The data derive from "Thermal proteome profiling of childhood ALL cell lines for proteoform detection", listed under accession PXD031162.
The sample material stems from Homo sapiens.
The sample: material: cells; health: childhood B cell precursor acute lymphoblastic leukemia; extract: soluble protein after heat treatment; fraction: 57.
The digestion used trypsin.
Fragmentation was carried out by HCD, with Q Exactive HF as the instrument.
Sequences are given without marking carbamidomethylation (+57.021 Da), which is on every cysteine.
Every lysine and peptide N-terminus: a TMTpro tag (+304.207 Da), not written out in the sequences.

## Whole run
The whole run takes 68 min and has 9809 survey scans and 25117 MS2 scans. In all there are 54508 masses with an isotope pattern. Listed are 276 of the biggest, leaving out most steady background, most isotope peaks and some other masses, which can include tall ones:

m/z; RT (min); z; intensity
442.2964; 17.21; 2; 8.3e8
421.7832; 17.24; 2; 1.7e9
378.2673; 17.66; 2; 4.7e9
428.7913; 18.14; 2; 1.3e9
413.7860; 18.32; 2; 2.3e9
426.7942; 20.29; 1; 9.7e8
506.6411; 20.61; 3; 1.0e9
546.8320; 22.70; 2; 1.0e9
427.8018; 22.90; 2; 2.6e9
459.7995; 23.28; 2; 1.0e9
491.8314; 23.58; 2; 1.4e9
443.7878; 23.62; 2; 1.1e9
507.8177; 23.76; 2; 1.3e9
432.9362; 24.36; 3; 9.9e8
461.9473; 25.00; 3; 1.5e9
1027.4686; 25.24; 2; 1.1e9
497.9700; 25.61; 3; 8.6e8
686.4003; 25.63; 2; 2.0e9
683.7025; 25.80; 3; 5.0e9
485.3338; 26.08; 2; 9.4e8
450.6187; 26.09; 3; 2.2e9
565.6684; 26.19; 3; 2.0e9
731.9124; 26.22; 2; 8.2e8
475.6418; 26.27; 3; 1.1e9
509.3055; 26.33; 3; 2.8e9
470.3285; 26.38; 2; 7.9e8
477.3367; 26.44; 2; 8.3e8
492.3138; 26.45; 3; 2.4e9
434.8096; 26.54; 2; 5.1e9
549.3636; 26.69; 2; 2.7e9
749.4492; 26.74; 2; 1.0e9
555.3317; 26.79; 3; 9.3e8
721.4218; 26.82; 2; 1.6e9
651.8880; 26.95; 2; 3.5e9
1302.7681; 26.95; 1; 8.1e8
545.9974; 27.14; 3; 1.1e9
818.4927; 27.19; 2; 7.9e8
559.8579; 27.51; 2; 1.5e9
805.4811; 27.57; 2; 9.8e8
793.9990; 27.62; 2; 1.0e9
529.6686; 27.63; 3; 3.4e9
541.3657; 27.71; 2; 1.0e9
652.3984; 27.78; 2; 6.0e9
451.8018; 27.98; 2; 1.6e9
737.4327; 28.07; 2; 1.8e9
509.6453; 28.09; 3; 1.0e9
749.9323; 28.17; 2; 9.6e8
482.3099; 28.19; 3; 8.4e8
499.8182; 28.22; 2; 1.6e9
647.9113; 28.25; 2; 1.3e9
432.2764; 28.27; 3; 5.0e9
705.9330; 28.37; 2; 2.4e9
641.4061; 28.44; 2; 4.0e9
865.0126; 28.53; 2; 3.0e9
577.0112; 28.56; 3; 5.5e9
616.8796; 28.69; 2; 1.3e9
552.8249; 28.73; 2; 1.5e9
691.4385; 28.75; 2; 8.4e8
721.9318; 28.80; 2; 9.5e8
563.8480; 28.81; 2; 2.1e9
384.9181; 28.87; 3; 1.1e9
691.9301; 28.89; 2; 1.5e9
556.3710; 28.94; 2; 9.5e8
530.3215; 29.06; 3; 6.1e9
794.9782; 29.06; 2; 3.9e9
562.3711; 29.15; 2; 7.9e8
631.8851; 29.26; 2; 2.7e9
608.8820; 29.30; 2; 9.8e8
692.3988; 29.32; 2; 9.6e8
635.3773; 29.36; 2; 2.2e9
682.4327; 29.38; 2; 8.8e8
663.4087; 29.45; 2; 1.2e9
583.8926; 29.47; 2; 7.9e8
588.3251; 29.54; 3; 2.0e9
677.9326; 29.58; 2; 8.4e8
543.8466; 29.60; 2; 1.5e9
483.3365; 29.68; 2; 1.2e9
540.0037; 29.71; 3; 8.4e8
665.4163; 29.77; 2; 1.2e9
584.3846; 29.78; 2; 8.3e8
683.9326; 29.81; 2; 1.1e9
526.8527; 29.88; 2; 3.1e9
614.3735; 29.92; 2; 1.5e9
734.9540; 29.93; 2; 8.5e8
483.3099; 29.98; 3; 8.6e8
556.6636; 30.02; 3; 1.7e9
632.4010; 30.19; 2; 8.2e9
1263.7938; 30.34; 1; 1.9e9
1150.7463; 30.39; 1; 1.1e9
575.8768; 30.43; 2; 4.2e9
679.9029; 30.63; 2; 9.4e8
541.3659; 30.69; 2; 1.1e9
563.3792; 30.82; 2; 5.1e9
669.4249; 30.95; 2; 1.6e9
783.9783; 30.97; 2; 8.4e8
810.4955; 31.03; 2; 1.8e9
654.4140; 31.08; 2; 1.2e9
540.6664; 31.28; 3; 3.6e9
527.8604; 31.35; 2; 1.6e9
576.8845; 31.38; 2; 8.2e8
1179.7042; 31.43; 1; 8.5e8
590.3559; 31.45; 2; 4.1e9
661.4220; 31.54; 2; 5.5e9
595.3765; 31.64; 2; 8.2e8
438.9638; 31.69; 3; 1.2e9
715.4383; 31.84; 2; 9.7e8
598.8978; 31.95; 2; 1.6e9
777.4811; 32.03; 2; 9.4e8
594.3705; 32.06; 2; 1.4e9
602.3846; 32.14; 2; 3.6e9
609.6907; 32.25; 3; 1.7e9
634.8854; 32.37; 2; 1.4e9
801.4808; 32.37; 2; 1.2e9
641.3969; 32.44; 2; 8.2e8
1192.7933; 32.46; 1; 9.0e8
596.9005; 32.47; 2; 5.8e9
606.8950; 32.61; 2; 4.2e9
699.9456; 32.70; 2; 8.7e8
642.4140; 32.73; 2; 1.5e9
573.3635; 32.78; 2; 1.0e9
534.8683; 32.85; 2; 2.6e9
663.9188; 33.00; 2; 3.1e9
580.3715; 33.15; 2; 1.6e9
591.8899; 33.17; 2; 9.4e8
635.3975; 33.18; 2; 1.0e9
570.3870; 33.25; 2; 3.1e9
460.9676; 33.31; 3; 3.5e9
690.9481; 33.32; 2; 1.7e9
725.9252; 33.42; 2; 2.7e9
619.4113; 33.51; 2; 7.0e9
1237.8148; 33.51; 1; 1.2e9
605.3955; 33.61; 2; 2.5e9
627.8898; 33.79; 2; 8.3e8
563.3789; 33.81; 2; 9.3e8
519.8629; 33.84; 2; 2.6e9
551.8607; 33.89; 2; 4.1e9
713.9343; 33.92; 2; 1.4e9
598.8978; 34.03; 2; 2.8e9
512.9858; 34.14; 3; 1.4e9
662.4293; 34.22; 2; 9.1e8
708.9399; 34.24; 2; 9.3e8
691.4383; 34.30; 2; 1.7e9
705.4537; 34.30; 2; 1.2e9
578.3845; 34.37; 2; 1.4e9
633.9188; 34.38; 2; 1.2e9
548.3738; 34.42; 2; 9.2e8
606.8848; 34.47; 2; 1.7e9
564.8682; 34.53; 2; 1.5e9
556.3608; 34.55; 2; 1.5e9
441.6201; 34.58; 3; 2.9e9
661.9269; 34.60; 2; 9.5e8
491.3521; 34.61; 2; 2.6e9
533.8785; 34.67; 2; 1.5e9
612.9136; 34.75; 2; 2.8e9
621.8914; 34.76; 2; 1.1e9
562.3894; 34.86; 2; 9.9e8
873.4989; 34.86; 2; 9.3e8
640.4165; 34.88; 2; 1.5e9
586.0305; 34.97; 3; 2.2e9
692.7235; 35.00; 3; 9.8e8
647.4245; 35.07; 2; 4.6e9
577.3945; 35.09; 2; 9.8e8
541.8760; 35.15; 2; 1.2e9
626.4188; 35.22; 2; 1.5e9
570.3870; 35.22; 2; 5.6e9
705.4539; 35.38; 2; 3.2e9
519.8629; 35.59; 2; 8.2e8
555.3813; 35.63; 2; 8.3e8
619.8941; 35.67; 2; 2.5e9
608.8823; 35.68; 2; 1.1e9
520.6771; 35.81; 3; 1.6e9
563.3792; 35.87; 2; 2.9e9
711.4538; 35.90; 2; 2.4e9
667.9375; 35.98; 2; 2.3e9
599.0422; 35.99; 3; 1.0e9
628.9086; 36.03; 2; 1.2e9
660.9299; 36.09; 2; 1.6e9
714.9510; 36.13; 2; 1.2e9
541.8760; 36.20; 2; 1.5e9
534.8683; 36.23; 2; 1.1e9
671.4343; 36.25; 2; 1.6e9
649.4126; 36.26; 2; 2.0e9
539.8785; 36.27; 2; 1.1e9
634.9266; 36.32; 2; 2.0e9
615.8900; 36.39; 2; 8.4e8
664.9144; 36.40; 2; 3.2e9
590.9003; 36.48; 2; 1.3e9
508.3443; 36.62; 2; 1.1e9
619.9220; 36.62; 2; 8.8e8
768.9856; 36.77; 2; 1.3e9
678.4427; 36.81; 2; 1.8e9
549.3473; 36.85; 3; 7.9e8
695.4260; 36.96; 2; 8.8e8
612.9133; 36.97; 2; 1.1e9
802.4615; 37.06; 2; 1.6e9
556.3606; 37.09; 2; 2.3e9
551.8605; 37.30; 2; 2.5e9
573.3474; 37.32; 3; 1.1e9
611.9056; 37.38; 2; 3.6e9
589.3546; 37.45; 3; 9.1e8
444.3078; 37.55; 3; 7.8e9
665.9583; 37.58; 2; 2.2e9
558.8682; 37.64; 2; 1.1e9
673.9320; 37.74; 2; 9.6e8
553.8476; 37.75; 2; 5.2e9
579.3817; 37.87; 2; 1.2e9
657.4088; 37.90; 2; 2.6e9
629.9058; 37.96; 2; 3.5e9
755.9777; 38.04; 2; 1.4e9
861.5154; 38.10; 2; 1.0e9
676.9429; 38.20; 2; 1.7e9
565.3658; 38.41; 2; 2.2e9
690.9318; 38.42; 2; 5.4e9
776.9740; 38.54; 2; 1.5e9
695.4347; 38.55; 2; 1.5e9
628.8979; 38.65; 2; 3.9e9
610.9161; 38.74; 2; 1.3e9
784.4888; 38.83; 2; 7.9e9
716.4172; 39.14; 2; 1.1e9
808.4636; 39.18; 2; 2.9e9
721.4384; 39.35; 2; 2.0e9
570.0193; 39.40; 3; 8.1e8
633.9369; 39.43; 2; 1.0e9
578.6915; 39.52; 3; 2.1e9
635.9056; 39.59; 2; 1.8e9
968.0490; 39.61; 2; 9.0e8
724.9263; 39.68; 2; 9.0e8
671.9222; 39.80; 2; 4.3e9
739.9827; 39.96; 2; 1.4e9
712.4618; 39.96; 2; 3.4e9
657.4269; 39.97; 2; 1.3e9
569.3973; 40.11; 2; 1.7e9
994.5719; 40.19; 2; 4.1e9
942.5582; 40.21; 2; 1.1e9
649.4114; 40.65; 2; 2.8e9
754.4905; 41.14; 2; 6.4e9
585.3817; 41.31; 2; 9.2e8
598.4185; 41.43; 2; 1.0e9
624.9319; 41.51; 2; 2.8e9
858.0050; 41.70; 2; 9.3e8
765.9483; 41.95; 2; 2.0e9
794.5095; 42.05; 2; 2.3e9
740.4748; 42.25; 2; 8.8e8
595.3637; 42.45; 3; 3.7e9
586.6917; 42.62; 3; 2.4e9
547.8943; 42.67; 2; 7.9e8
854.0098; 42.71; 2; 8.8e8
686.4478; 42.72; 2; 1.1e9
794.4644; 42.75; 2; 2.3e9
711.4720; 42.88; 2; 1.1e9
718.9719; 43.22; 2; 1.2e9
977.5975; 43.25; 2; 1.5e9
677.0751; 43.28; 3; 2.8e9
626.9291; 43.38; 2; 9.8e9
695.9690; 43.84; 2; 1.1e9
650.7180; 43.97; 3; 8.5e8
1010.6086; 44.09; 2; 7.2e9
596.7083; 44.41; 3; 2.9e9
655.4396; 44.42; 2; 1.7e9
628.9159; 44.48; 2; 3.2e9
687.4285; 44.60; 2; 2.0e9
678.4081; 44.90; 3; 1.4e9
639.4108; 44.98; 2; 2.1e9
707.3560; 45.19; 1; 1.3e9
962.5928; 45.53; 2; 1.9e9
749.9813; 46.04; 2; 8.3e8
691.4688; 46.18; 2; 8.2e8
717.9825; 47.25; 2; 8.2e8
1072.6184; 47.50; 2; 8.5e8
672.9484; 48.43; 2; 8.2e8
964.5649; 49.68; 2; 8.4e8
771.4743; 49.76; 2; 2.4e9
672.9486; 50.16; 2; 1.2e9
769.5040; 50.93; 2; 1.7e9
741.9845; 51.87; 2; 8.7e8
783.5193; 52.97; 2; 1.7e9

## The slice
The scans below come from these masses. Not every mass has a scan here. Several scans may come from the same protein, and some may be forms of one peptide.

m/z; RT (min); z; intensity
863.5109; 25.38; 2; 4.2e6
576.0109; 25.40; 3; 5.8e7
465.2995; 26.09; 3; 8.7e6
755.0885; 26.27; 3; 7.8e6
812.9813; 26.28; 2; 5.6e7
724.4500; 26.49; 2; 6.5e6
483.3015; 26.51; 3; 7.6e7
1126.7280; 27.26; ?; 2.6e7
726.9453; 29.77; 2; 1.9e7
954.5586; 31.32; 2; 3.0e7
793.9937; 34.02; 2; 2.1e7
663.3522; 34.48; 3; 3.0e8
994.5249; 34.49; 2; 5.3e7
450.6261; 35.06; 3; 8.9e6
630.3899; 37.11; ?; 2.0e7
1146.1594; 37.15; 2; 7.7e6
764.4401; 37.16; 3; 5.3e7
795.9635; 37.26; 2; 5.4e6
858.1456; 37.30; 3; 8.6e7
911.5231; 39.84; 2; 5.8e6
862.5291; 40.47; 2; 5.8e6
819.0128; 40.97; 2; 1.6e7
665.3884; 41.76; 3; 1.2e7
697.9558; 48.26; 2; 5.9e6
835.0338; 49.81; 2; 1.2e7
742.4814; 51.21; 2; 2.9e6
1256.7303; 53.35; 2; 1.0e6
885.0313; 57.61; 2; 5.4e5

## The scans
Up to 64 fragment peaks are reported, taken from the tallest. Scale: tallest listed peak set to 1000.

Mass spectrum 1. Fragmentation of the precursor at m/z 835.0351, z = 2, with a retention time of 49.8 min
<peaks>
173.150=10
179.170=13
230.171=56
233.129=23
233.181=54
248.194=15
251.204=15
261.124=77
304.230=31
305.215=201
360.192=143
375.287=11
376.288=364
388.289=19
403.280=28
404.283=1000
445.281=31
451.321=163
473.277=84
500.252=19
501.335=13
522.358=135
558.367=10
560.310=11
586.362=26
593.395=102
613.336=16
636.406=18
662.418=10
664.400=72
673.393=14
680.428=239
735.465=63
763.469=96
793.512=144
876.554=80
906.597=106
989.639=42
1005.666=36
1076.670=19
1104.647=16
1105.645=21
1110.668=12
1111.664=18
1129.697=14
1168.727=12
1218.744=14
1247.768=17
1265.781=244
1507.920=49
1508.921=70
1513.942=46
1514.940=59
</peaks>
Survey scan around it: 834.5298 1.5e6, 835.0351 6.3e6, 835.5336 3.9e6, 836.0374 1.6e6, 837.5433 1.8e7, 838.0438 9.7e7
Proposed sequence: VPYVIISAAK
Match confidence: almost certain
Annotated peaks:
233.13  internal PY-CO
261.12  internal PY
305.22  tag ion
360.19  internal PYV
376.29  a1
404.28  b1
451.32  y1
473.28  internal PYVI
501.34  b2
522.36  y2
586.36  internal PYVII
593.40  y3
636.41  a3
662.42  y4-H2O
664.40  b3
673.39  internal PYVIIS
680.43  y4
763.47  b4
793.51  y5
876.55  b5
906.60  y6
989.64  b6
1005.67  y7
1076.67  b7
1129.70  b8-H2O
1168.73  y8
1218.74  b9
1247.77  y9-H2O
1265.78  y9

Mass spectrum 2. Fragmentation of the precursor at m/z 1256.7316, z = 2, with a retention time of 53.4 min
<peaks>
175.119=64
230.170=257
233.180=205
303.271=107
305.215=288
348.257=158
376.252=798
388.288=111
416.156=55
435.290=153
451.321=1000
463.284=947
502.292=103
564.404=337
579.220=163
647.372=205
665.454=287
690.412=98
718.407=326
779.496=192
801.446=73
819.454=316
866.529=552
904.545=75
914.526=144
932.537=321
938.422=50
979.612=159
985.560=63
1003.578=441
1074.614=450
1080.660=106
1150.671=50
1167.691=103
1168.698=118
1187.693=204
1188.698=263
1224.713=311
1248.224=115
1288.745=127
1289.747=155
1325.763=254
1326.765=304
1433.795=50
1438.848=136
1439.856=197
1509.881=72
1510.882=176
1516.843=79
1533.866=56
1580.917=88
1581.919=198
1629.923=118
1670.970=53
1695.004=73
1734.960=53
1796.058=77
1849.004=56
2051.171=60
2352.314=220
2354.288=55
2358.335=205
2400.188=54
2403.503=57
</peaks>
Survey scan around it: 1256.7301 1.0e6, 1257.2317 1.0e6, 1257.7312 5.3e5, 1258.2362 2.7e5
Proposed sequence: ASPSATLAALTGSTISNTLK
Match confidence: almost certain
Annotated peaks:
305.22  tag ion
348.26  a1
376.25  b1
435.29  a2
451.32  y1
463.28  b2
564.40  y2
647.37  b4
665.45  y3
690.41  a5
718.41  b5
779.50  y4
801.45  b6-H2O
819.45  b6
866.53  y5
904.55  a7
914.53  b7-H2O
932.54  b7
979.61  y6
985.56  b8-H2O
1003.58  b8
1074.61  b9
1080.66  y7
1150.67  y8-NH3
1167.69  y8
1168.70  y8 13C
1187.69  b10
1188.70  b10 13C
1224.71  y9
1248.22  p-NH3²⁺
1288.75  b11
1289.75  b11 13C
1325.76  y10
1326.77  y10 13C
1438.85  y11
1439.86  y11 13C
1509.88  y12
1580.92  y13

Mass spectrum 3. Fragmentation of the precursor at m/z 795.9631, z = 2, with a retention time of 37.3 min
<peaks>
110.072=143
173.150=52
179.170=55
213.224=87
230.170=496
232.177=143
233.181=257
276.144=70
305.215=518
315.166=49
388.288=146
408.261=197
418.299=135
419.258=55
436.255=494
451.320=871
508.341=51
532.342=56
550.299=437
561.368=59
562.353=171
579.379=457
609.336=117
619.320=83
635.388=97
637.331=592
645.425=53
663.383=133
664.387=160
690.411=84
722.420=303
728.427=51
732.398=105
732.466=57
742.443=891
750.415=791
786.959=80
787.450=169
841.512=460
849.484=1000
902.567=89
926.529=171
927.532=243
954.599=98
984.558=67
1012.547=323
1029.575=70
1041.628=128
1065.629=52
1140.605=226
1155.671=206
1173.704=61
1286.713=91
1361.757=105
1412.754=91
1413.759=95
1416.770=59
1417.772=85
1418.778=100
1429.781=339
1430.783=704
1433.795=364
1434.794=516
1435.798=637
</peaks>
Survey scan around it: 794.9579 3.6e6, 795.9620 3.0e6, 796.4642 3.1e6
Proposed sequence: MNSIVYQK
Match confidence: almost certain
Annotated peaks:
305.22  tag ion
315.17  internal NSI
408.26  a1
436.26  b1
451.32  y1
550.30  b2
561.37  y2-H2O
562.35  y2-NH3
579.38  y2
609.34  a3
619.32  b3-H2O
637.33  b3
722.42  a4
732.40  b4-H2O
742.44  y3
750.42  b4
786.96  p-H2O²⁺
787.45  p-NH3²⁺
841.51  y4
849.48  b5
954.60  y5
984.56  a6
1012.55  b6
1041.63  y6
1140.61  b7
1155.67  y7

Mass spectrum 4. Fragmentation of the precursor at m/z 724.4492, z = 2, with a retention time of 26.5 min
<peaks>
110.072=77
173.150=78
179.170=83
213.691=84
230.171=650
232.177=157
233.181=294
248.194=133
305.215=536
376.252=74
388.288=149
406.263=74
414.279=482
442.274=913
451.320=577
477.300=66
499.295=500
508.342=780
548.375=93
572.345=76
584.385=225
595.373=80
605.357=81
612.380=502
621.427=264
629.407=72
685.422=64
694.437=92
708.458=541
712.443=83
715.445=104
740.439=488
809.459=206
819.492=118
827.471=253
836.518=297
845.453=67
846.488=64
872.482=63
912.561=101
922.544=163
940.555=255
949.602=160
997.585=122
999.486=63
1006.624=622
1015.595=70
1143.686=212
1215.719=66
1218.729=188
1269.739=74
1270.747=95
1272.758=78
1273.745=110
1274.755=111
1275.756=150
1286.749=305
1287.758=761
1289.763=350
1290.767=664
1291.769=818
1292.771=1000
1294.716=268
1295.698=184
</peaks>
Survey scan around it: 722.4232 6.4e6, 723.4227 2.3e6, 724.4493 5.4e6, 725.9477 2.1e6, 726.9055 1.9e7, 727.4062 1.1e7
Proposed sequence: HGLQSLGK
Match confidence: almost certain
Annotated peaks:
110.07  imm. H
305.22  tag ion
414.28  a1
442.27  b1
451.32  y1
499.30  b2
508.34  y2
584.39  a3
612.38  b3
621.43  y3
708.46  y4
712.44  a4
715.45  p-H2O²⁺
740.44  b4
809.46  b5-H2O
819.49  y5-NH3
827.47  b5
836.52  y5
912.56  a6
922.54  b6-H2O
940.56  b6
949.60  y6
997.59  b7
1006.62  y7

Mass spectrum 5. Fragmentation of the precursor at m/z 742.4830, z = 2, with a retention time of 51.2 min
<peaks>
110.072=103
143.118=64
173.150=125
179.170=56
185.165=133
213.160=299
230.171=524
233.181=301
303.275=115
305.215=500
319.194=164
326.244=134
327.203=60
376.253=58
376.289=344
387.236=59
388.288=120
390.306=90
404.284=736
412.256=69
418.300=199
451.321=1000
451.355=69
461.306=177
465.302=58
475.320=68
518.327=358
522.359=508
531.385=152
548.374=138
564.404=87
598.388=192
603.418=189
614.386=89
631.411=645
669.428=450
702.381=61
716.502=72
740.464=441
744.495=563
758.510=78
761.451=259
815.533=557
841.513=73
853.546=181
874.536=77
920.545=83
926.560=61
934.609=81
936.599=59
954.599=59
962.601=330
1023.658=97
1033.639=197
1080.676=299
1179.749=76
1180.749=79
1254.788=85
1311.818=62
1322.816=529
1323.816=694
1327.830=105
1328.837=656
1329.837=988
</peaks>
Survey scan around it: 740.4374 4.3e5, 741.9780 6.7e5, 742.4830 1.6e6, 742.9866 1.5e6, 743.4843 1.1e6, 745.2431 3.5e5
Proposed sequence: VGGLLAFAK
Match confidence: almost certain
Annotated peaks:
305.22  tag ion
376.29  a1
404.28  b1
451.32  y1
461.31  b2
518.33  b3
522.36  y2
603.42  a4
631.41  b4
669.43  y3
716.50  a5
740.46  y4
744.50  b5
815.53  b6
853.55  y5
934.61  a7
962.60  b7
1023.66  y7
1033.64  b8
1080.68  y8

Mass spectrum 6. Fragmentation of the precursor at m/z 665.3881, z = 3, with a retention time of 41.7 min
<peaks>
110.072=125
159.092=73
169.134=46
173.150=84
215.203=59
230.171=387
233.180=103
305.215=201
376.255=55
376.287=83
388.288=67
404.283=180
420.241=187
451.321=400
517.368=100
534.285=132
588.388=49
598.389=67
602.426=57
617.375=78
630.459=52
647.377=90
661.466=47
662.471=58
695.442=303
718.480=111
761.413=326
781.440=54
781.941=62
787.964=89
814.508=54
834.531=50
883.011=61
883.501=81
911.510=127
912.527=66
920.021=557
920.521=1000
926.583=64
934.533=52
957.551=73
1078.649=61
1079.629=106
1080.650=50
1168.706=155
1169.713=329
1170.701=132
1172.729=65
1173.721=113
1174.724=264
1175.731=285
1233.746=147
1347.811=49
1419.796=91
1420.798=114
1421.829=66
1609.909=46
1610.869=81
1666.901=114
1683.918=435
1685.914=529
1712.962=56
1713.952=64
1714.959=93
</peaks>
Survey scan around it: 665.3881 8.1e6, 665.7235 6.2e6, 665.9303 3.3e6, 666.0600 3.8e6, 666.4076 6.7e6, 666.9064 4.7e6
Proposed sequence: N[Deamidated]NLNPVWRPFK
Match confidence: almost certain
Annotated peaks:
159.09  imm. W
305.22  tag ion
420.24  b1
451.32  y1
534.29  b2
598.39  y2
617.38  y7²⁺
695.44  y3
761.41  b4
787.96  y10²⁺
1233.75  y7

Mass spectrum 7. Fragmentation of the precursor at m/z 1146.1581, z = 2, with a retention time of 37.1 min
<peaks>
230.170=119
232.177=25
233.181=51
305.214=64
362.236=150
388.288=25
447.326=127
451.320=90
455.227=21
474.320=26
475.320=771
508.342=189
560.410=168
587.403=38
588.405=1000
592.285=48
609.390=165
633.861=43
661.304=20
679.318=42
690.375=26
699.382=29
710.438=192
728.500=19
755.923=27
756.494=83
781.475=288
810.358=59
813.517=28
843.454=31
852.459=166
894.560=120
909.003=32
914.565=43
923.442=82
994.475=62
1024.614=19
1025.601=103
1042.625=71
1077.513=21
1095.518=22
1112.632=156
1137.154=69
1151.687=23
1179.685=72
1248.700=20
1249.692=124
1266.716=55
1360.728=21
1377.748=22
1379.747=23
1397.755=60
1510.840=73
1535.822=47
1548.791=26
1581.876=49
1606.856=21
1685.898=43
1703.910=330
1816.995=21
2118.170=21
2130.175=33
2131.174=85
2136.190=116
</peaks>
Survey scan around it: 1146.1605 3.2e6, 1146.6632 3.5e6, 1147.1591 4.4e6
Proposed sequence: GLIPAGTQHSMIATTGK
Match confidence: almost certain
Annotated peaks:
305.21  tag ion
362.24  b1
447.33  a2
451.32  y1
455.23  internal PAGTQ
475.32  b2
508.34  y2
560.41  a3
588.41  b3
592.29  internal PAGTQH
609.39  y3
633.86  b10²⁺
690.38  b11-H2O²⁺
699.38  b11²⁺
710.44  y4
728.50  a5
755.92  b12²⁺
756.49  b5
781.48  y5
813.52  b6
843.45  y14-H2O²⁺
852.46  y14²⁺
894.56  y6
909.00  y15²⁺
914.57  b7
1024.61  b8-H2O
1025.60  y7
1042.63  b8
1112.63  y8
1137.15  p-H2O²⁺
1151.69  a9
1179.69  b9
1248.70  b10-H2O
1249.69  y9
1266.72  b10
1360.73  y10-NH3
1377.75  y10
1379.75  b11-H2O
1397.76  b11
1510.84  b12
1535.82  y12
1581.88  b13
1606.86  y13
1685.90  y14-H2O
1703.91  y14
1817.00  y15

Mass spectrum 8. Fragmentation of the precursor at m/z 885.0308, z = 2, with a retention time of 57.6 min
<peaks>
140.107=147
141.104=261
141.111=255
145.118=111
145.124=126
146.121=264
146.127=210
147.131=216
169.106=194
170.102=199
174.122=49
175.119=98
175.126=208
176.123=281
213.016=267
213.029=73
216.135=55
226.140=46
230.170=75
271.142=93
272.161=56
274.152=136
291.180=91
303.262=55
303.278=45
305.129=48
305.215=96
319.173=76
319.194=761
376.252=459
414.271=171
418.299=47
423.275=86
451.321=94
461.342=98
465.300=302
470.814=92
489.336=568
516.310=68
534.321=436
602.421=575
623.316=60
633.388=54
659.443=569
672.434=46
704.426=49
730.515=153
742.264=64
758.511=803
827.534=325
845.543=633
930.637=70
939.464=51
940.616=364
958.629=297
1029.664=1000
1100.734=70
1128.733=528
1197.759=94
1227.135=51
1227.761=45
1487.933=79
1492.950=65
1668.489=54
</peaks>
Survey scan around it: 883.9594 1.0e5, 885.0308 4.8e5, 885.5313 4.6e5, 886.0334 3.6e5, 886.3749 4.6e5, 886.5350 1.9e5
Proposed sequence: unknown

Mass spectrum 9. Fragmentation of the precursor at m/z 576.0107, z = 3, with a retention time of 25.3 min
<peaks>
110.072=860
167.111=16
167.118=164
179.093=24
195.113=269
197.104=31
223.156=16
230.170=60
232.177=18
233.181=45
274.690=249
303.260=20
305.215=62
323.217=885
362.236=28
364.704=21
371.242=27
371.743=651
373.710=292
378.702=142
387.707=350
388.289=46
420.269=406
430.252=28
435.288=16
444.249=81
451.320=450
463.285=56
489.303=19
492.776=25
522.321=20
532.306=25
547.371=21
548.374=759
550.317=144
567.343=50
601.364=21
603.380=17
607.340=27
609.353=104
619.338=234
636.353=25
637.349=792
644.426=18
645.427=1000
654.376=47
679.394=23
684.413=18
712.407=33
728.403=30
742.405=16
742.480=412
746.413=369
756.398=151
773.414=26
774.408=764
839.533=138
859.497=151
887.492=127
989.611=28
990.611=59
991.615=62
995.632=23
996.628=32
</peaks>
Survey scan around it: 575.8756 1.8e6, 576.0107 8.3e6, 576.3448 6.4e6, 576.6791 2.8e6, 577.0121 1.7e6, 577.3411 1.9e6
Proposed sequence: GTSSHLPPPPK
Match confidence: almost certain
Annotated peaks:
110.07  imm. H
167.12  internal PP-CO
195.11  internal PP
274.69  y2²⁺
305.22  tag ion
323.22  y3²⁺
362.24  b1
371.74  y4²⁺
378.70  b5-H2O²⁺
387.71  b5²⁺
420.27  y5²⁺
435.29  a2
444.25  b6²⁺
451.32  y1
463.29  b2
492.78  b7²⁺
522.32  a3
532.31  b3-H2O
548.37  y2
550.32  b3
609.35  a4
619.34  b4-H2O
637.35  b4
645.43  y3
742.48  y4
746.41  a5
756.40  b5-H2O
774.41  b5
839.53  y5
859.50  a6
887.49  b6

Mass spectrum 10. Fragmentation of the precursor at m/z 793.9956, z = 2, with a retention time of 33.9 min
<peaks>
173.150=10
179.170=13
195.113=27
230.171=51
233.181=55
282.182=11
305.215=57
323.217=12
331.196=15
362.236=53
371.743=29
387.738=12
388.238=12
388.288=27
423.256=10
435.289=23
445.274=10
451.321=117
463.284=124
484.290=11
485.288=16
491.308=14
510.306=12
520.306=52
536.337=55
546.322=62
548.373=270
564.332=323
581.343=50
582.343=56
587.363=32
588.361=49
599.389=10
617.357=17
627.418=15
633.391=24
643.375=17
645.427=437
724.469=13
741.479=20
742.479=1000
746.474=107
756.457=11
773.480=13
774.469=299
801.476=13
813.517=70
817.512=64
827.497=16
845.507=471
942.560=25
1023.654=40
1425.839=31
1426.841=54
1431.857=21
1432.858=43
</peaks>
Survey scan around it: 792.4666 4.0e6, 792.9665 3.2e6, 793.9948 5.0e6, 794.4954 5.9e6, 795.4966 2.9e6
Proposed sequence: GTTPLAPPPK
Match confidence: almost certain
Annotated peaks:
195.11  internal PP
282.18  internal PLA
305.22  tag ion
362.24  b1
435.29  a2
445.27  b2-H2O
451.32  y1
463.28  b2
536.34  a3
546.32  b3-H2O
548.37  y2
564.33  b3
627.42  y3-H2O
643.38  b4-H2O
645.43  y3
724.47  y4-H2O
742.48  y4
746.47  a5
756.46  b5-H2O
774.47  b5
813.52  y5
817.51  a6
827.50  b6-H2O
845.51  b6
942.56  b7
1023.65  y7

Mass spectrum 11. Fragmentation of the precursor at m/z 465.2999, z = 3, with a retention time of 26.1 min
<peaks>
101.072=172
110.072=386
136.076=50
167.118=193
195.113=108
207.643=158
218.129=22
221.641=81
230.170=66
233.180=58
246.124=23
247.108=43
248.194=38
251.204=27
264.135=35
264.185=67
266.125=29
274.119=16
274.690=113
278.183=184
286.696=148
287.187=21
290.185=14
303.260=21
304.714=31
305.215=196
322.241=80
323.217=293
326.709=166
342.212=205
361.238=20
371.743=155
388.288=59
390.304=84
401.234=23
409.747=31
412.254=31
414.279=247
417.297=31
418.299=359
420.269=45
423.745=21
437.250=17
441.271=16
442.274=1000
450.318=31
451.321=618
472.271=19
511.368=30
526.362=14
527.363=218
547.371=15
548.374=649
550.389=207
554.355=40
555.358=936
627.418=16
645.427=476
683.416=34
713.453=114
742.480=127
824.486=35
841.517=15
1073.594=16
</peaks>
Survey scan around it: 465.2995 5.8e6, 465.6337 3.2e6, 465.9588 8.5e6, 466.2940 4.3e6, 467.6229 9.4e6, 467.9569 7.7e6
Relative to scan 9, this peptide measures about 332.13 Da lighter. Recurring here: scan 9's y1, y2, y2²⁺, y3, y3²⁺, y4, y4²⁺ and y5²⁺. Shifted by that mass, divided by the ion's charge: scan 9's b5 to 442.27 (b1 here), b5²⁺ to 221.64 (b1²⁺ here), b6 to 555.36 (b2 here), b6²⁺ to 278.18 (b2²⁺ here), b7²⁺ to 326.71 (b3²⁺ here).
Proposed sequence: HLPPPPK
Match confidence: almost certain
Annotated peaks:
110.07  imm. H
167.12  internal PP-CO
195.11  internal PP
221.64  b1²⁺
274.69  y2²⁺
278.18  b2²⁺
305.22  tag ion
323.22  y3²⁺
326.71  b3²⁺
371.74  y4²⁺
414.28  a1
420.27  y5²⁺
442.27  b1
451.32  y1
527.36  a2
548.37  y2
555.36  b2
627.42  y3-H2O
645.43  y3
742.48  y4

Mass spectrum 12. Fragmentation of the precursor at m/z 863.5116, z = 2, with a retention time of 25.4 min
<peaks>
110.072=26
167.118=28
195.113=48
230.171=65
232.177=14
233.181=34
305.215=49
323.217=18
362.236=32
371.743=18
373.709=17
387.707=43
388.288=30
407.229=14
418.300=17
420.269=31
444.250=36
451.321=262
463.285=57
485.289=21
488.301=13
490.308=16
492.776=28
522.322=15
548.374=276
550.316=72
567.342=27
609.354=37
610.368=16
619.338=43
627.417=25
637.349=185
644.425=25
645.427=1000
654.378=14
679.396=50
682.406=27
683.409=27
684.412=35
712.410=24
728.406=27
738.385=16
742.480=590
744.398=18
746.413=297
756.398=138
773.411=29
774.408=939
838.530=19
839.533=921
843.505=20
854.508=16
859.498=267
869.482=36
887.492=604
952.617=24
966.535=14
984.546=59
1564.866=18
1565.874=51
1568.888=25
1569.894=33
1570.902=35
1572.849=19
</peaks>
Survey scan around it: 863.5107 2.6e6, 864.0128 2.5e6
The same neutral mass as scan 9, in a different charge state and at about the same time. The peaks in common include scan 9's b6²⁺, b7²⁺, y1, y2, y3, y4, y5 and y5²⁺.
Proposed sequence: GTSSHLPPPPK
Match confidence: almost certain
Annotated peaks:
110.07  imm. H
167.12  internal PP-CO
195.11  internal PP
305.22  tag ion
362.24  b1
387.71  b5²⁺
420.27  y5²⁺
444.25  b6²⁺
451.32  y1
463.29  b2
492.78  b7²⁺
522.32  a3
548.37  y2
550.32  b3
609.35  a4
619.34  b4-H2O
627.42  y3-H2O
637.35  b4
645.43  y3
742.48  y4
746.41  a5
756.40  b5-H2O
774.41  b5
839.53  y5
854.51  p-H2O²⁺
859.50  a6
869.48  b6-H2O
887.49  b6
952.62  y6
966.54  b7-H2O
984.55  b7

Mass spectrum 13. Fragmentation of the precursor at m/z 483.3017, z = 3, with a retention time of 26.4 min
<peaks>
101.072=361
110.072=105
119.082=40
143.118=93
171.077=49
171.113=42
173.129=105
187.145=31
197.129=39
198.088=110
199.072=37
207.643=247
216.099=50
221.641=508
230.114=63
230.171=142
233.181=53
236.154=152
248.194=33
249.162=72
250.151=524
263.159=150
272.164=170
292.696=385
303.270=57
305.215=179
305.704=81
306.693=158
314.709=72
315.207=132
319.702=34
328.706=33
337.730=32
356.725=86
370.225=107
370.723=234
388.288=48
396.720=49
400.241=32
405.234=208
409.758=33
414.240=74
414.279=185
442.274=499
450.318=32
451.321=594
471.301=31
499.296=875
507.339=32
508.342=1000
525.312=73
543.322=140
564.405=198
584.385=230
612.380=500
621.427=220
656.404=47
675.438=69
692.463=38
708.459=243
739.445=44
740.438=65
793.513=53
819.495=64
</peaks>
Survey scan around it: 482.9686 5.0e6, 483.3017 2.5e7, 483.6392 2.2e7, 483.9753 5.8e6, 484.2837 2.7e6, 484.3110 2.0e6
Same neutral mass as scan 4, at another charge and at about the same time. Recurring here: scan 4's b1, b2, b3, b4, y1, y2, y3 and y4.
Proposed sequence: HGLQSLGK
Match confidence: almost certain
Annotated peaks:
101.07  imm. Q
110.07  imm. H
143.12  internal GL-CO
171.11  internal GL
198.09  internal QS-H2O
216.10  internal QS
221.64  b1²⁺
250.15  b2²⁺
305.22  tag ion
306.69  b3²⁺
370.72  b4²⁺
405.23  b5-H2O²⁺
409.76  y5-H2O²⁺
414.24  b5²⁺
414.28  a1
442.27  b1
451.32  y1
471.30  a2
499.30  b2
508.34  y2
584.39  a3
612.38  b3
621.43  y3
708.46  y4
740.44  b4
819.50  y5-NH3

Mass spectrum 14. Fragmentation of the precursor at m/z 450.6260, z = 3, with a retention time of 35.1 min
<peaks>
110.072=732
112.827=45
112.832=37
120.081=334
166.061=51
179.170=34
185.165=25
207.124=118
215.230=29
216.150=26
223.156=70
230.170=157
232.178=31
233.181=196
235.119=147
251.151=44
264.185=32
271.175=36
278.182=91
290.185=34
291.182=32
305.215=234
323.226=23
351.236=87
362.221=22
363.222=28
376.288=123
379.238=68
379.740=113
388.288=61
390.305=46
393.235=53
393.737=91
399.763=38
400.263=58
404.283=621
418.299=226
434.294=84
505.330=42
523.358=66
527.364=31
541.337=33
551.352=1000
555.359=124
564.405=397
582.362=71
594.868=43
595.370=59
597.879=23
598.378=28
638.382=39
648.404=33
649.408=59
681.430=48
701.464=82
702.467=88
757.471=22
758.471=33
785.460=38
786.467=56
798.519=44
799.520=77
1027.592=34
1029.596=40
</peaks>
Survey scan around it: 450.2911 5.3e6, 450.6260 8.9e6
Proposed sequence: VFPTIRRR via the M+1 peak
Match confidence: less likely
Annotated peaks:
120.08  imm. F
351.24  y5²⁺
399.76  y6²⁺
400.26  y6²⁺ 13C
701.46  y5
702.47  y5 13C
798.52  y6
799.52  y6 13C

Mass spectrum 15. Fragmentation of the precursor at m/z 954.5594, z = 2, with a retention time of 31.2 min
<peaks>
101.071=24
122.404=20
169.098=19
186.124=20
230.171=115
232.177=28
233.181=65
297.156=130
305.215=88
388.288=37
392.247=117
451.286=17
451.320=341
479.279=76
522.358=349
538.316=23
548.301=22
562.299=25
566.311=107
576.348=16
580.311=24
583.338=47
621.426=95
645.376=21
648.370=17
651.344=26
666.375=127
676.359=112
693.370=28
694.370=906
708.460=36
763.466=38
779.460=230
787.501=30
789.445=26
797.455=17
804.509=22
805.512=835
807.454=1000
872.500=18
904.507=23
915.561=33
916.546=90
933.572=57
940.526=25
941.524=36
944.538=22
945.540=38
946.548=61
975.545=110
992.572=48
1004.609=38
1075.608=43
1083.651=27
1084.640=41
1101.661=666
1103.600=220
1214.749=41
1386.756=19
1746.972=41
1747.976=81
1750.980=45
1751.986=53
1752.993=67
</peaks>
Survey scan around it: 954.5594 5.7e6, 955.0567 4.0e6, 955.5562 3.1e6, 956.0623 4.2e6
Proposed sequence: SSSQIPAQPSVAK
Match confidence: almost certain
Annotated peaks:
101.07  imm. Q
169.10  internal PA
297.16  internal PAQ
305.22  tag ion
392.25  b1
451.29  a2
451.32  y1
479.28  b2
522.36  y2
538.32  a3
548.30  b3-H2O
566.31  b3
580.31  internal PAQPSV
621.43  y3
666.38  a4
676.36  b4-H2O
694.37  b4
708.46  y4
779.46  a5
787.50  y5-H2O
789.45  b5-H2O
805.51  y5
807.45  b5
904.51  b6
915.56  y6-H2O
916.55  y6-NH3
933.57  y6
975.55  b7
1004.61  y7
1075.61  a8
1083.65  y8-H2O
1084.64  y8-NH3
1101.66  y8
1103.60  b8
1214.75  y9
1386.76  b11

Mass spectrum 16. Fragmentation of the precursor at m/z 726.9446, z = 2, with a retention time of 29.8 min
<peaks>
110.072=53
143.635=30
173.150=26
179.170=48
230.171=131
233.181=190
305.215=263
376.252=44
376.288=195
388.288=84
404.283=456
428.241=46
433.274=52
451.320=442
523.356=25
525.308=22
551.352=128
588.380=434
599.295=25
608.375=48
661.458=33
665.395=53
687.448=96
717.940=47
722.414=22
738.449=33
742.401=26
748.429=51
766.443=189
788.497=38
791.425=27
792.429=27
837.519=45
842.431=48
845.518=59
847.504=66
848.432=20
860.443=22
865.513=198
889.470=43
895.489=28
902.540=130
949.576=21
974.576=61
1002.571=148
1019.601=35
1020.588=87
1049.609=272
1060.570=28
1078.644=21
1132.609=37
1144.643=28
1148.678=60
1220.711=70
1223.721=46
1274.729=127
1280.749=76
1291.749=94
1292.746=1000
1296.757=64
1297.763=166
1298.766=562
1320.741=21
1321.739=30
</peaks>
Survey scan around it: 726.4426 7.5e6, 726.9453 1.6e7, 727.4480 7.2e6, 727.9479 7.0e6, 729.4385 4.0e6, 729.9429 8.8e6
Proposed sequence: VFGGTVHK
Match confidence: almost certain
Annotated peaks:
110.07  imm. H
305.22  tag ion
376.29  a1
404.28  b1
451.32  y1
523.36  a2
525.31  y7²⁺
551.35  b2
588.38  y2
608.38  b3
665.40  b4
687.45  y3
717.94  p-H2O²⁺
738.45  a5
748.43  b5-H2O
766.44  b5
788.50  y4
837.52  a6
845.52  y5
847.50  b6-H2O
865.51  b6
902.54  y6
974.58  a7
1002.57  b7
1049.61  y7

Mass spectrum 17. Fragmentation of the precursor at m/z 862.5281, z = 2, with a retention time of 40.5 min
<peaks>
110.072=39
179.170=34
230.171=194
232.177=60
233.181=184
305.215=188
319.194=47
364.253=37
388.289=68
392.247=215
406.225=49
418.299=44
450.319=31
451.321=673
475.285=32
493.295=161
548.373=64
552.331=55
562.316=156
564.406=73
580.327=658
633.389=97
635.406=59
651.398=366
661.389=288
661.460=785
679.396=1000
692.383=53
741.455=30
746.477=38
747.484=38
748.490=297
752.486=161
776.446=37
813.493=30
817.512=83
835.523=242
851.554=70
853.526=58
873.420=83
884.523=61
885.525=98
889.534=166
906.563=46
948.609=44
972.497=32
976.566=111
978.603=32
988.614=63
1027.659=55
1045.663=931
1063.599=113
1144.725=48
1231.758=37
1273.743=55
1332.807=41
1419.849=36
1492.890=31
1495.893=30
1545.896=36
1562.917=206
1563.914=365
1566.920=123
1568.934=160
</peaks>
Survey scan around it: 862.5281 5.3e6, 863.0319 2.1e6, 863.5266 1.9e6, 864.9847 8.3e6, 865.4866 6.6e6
Proposed sequence: STSVPLSSPLK
Match confidence: almost certain
Annotated peaks:
305.22  tag ion
364.25  a1
392.25  b1
451.32  y1
475.29  b2-H2O
493.30  b2
552.33  a3
562.32  b3-H2O
564.41  y2
580.33  b3
651.40  a4
661.39  b4-H2O
661.46  y3
679.40  b4
748.49  y4
776.45  b5
817.51  y5-H2O
835.52  y5
853.53  p-H2O²⁺
889.53  b6
948.61  y6
976.57  b7
1027.66  y7-H2O
1045.66  y7
1063.60  b8
1144.73  y8
1231.76  y9
1273.74  b10
1332.81  y10

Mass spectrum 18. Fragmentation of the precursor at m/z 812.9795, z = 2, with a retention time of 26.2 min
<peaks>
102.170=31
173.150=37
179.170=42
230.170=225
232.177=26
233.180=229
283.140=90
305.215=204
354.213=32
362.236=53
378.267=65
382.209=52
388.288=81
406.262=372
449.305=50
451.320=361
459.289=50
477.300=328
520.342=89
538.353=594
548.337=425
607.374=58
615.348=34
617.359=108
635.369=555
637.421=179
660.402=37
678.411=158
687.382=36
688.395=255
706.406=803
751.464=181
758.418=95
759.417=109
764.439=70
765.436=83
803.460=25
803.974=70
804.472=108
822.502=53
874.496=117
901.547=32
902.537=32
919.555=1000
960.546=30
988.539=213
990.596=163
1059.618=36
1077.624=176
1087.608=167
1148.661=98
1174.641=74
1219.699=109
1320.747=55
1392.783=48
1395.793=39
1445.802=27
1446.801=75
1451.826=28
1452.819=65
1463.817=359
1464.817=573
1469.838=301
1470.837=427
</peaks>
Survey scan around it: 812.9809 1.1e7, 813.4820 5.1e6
Proposed sequence: TAASAPANVSK
Match confidence: almost certain
Annotated peaks:
283.14  internal PAN
305.22  tag ion
378.27  a1
382.21  internal PANV
406.26  b1
449.31  a2
451.32  y1
459.29  b2-H2O
477.30  b2
520.34  a3
538.35  y2
548.34  b3
607.37  a4
617.36  b4-H2O
635.37  b4
637.42  y3
678.41  a5
688.40  b5-H2O
706.41  b5
751.46  y4
803.46  b6
803.97  p-H2O²⁺
804.47  p-NH3²⁺
822.50  y5
874.50  b7
901.55  y6-H2O
919.56  y6
960.55  a8
988.54  b8
990.60  y7
1059.62  y8-H2O
1077.62  y8
1087.61  b9
1148.66  y9
1174.64  b10
1219.70  y10

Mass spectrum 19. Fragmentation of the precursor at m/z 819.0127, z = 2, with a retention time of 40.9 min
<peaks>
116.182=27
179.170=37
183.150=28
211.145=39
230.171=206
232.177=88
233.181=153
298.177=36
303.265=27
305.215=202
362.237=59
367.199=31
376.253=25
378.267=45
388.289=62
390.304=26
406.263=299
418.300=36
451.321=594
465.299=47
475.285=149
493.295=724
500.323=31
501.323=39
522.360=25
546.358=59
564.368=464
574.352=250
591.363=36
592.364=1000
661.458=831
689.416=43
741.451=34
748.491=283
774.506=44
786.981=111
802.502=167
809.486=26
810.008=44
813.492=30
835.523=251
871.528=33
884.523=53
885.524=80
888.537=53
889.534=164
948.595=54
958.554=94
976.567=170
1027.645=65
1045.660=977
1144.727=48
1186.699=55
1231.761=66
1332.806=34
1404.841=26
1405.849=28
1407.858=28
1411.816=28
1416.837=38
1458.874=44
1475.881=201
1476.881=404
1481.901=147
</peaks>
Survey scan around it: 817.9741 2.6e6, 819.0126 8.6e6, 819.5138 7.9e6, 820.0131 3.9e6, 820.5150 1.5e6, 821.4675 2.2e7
Compared with scan 17, the neutral mass is about 87.03 Da lighter. Shared peaks include scan 17's y1, y3, y4, y5, y7, y8 and y9. Moved by the same mass: scan 17's b2 to 406.26 (b1 here), b3 to 493.30 (b2 here), b4 to 592.36 (b3 here), b5 to 689.42 (b4 here), b6 to 802.50 (b5 here).
Proposed sequence: TSVPLSSPLK
Match confidence: almost certain
Annotated peaks:
183.15  internal PL-CO
211.15  internal PL
298.18  internal PLS
305.22  tag ion
378.27  a1
406.26  b1
451.32  y1
465.30  a2
475.29  b2-H2O
493.30  b2
564.37  a3
574.35  b3-H2O
592.36  b3
661.46  y3
689.42  b4
748.49  y4
774.51  a5
802.50  b5
810.01  p-H2O²⁺
835.52  y5
871.53  b6-H2O
889.53  b6
958.55  b7-H2O
976.57  b7
1027.65  y7-H2O
1045.66  y7
1144.73  y8
1186.70  b9
1231.76  y9

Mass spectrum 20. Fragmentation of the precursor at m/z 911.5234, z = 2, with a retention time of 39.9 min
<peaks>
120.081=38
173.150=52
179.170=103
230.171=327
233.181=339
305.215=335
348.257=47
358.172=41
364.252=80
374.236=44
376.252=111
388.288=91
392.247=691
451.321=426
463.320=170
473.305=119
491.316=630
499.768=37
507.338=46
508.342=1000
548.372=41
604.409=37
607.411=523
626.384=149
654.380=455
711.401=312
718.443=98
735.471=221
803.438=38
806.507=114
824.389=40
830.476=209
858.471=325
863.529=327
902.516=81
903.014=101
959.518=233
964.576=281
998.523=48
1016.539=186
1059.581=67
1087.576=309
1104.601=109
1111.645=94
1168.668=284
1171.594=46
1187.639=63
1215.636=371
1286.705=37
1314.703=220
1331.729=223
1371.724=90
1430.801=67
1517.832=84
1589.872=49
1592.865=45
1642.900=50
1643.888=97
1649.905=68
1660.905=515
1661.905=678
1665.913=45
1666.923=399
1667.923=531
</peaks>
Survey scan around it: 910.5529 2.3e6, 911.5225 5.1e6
Proposed sequence: SVYGFTGAQVGK
Match confidence: almost certain
Annotated peaks:
120.08  imm. F
305.22  tag ion
358.17  internal TGAQ
364.25  a1
392.25  b1
451.32  y1
463.32  a2
473.31  b2-H2O
491.32  b2
508.34  y2
607.41  y3
626.38  a3
654.38  b3
711.40  b4
718.44  y4-NH3
735.47  y4
806.51  y5
830.48  a5
858.47  b5
863.53  y6
902.52  p-H2O²⁺
903.01  p-NH3²⁺
959.52  b6
964.58  y7
998.52  b7-H2O
1016.54  b7
1059.58  a8
1087.58  b8
1111.65  y8
1168.67  y9
1187.64  a9
1215.64  b9
1286.71  a10
1314.70  b10
1331.73  y10
1371.72  b11
1430.80  y11

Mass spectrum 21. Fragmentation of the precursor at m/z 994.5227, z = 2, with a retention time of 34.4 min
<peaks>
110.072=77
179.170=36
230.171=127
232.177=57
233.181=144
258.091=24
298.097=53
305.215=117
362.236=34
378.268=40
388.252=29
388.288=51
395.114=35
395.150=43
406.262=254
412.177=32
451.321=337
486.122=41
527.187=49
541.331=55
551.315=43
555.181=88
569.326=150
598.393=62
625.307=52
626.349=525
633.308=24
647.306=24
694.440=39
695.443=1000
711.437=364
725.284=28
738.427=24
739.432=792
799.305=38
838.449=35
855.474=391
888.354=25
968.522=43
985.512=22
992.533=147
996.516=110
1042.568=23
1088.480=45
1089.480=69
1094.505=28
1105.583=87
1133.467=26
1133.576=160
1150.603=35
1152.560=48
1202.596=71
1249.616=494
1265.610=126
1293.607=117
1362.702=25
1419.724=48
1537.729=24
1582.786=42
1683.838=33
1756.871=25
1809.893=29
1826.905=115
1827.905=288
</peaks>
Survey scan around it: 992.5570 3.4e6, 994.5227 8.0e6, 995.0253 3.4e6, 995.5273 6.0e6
Proposed sequence: TYGLPCHCPFK
Match confidence: almost certain
Annotated peaks:
110.07  imm. H
258.09  internal PC
298.10  internal CH
305.22  tag ion
378.27  a1
395.15  internal PCH
406.26  b1
451.32  y1
541.33  a2
551.32  b2-H2O
555.18  internal PCHC
569.33  b2
598.39  y2
625.31  y7²⁺
626.35  b3
647.31  b8²⁺
695.44  y3
711.44  a4
739.43  b4
799.31  internal PCHCPF
838.45  y4-NH3
855.47  y4
968.52  a6
985.51  p-H2O²⁺
992.53  y5
996.52  b6
1105.58  a7
1133.58  b7
1152.56  y6
1249.62  y7
1265.61  a8
1293.61  b8
1362.70  y8
1419.72  y9
1537.73  b10
1582.79  y10

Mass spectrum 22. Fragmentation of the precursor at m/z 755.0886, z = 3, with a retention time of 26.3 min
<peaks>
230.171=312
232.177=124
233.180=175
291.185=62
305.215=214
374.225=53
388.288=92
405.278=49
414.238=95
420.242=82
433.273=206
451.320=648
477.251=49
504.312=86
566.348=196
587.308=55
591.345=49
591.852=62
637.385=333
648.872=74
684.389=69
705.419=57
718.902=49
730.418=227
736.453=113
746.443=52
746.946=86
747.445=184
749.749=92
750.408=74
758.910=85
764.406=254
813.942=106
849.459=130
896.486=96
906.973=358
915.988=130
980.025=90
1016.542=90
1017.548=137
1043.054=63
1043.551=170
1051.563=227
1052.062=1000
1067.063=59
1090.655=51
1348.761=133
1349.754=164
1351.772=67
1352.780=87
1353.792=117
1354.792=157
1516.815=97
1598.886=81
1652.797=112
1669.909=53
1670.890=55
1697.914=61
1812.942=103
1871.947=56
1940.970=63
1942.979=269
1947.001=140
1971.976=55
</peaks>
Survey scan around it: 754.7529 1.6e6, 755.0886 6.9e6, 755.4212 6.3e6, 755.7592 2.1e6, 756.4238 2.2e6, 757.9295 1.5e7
Proposed sequence: QASRPPIQNACVADK
Match confidence: almost certain
Annotated peaks:
305.22  tag ion
374.23  b4²⁺
405.28  a1
414.24  b5-NH3²⁺
433.27  b1
451.32  y1
504.31  b2
566.35  y2
591.35  b3
591.85  b8²⁺
637.39  y3
648.87  b9²⁺
684.39  b10²⁺
730.42  b4-NH3
736.45  y4
747.45  b4
758.91  y11²⁺
764.41  b11²⁺
813.94  b12²⁺
849.46  b13²⁺
896.49  y5
906.97  b14²⁺
915.99  y14²⁺
1349.75  b10-H2O
1516.82  y11
1669.91  a13
1697.91  b13
1812.94  b14

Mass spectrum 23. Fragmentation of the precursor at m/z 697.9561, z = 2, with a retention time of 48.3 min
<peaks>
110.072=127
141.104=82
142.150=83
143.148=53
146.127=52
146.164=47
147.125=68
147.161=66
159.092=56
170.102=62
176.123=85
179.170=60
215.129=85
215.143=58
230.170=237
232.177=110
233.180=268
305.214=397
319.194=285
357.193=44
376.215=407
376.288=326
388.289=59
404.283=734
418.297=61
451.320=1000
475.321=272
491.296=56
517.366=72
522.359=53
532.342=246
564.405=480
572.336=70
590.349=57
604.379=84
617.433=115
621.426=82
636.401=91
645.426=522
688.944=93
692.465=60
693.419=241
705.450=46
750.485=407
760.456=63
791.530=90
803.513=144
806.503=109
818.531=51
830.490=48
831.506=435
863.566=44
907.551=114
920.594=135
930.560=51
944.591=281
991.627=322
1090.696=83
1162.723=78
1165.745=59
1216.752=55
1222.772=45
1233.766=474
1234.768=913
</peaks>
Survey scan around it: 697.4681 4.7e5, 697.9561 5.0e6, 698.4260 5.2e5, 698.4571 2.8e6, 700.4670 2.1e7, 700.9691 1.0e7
Proposed sequence: VAGLWIK
Match confidence: almost certain
Annotated peaks:
159.09  imm. W
305.21  tag ion
357.19  internal GLW
376.29  a1
404.28  b1
451.32  y1
475.32  b2
532.34  b3
564.41  y2
617.43  a4
645.43  b4
688.94  p-H2O²⁺
750.49  y3
803.51  a5
831.51  b5
863.57  y4
920.59  y5
944.59  b6
991.63  y6

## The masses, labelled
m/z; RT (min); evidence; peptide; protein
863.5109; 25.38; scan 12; GTSSHLPPPPK; PRRC2C
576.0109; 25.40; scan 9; GTSSHLPPPPK; PRRC2C
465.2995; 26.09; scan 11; HLPPPPK; PRRC2C
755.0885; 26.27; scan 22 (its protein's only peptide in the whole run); QASRPPIQNACVADK; RRP36 (rests on one peptide)
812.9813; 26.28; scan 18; TAASAPANVSK; REPS1
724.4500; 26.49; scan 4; HGLQSLGK; PRRC2C (or a close relative)
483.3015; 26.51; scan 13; HGLQSLGK; PRRC2C (or a close relative)
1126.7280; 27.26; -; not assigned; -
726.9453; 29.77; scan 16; VFGGTVHK; GMPS
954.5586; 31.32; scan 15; SSSQIPAQPSVAK; PRRC2C
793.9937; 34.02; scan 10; GTTPLAPPPK; REPS1
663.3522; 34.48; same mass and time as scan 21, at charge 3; TYGLPCHCPFK; GM2A
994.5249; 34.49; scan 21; TYGLPCHCPFK; GM2A
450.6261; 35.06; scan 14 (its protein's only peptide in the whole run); VFPTIRRR via the M+1 peak (only a guess); HECTD4, if the peptide is right (rests on one peptide)
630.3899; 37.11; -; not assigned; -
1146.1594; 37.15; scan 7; GLIPAGTQHSMIATTGK; PRRC2C
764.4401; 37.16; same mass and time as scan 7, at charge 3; GLIPAGTQHSMIATTGK; PRRC2C
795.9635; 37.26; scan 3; MNSIVYQK; PRRC2C
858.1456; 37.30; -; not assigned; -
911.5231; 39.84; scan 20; SVYGFTGAQVGK; POLD1
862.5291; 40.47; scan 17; STSVPLSSPLK; GM2A
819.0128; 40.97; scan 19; TSVPLSSPLK; GM2A
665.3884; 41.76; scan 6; N[Deamidated]NLNPVWRPFK; CPNE3
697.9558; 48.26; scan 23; VAGLWIK; GM2A
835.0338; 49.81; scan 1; VPYVIISAAK; POLD1
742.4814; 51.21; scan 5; VGGLLAFAK; POLD1
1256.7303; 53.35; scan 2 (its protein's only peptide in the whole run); ASPSATLAALTGSTISNTLK; HECTD4 (rests on one peptide)
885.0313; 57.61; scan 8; not assigned; -

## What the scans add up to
- Scans 1, 5 and 20: 3 peptides of DNA polymerase delta catalytic subunit (POLD1, P28340). These scans cover residues 699-710, 922-931 and 999-1007 of its 1107 residues.
- Scans 3, 4, 7, 9, 11, 12, 13 and 15: 6 peptides of Protein PRRC2C (PRRC2C, Q9Y520). These scans cover residues 40-47, 375-387, 401-411, 2638-2654 and 2702-2709 of its 2896 residues. 1 of the peptides could also come from a close relative.
- Scans 10 and 18: 2 peptides of RalBP1-associated Eps domain-containing protein 1 (REPS1, Q96D71). These scans cover residues 681-701 of its 796 residues.
- Scans 17, 19, 21 and 23: 4 peptides of Ganglioside GM2 activator (GM2A, P17900). These scans cover residues 71-81, 90-96 and 131-141 of its 193 residues.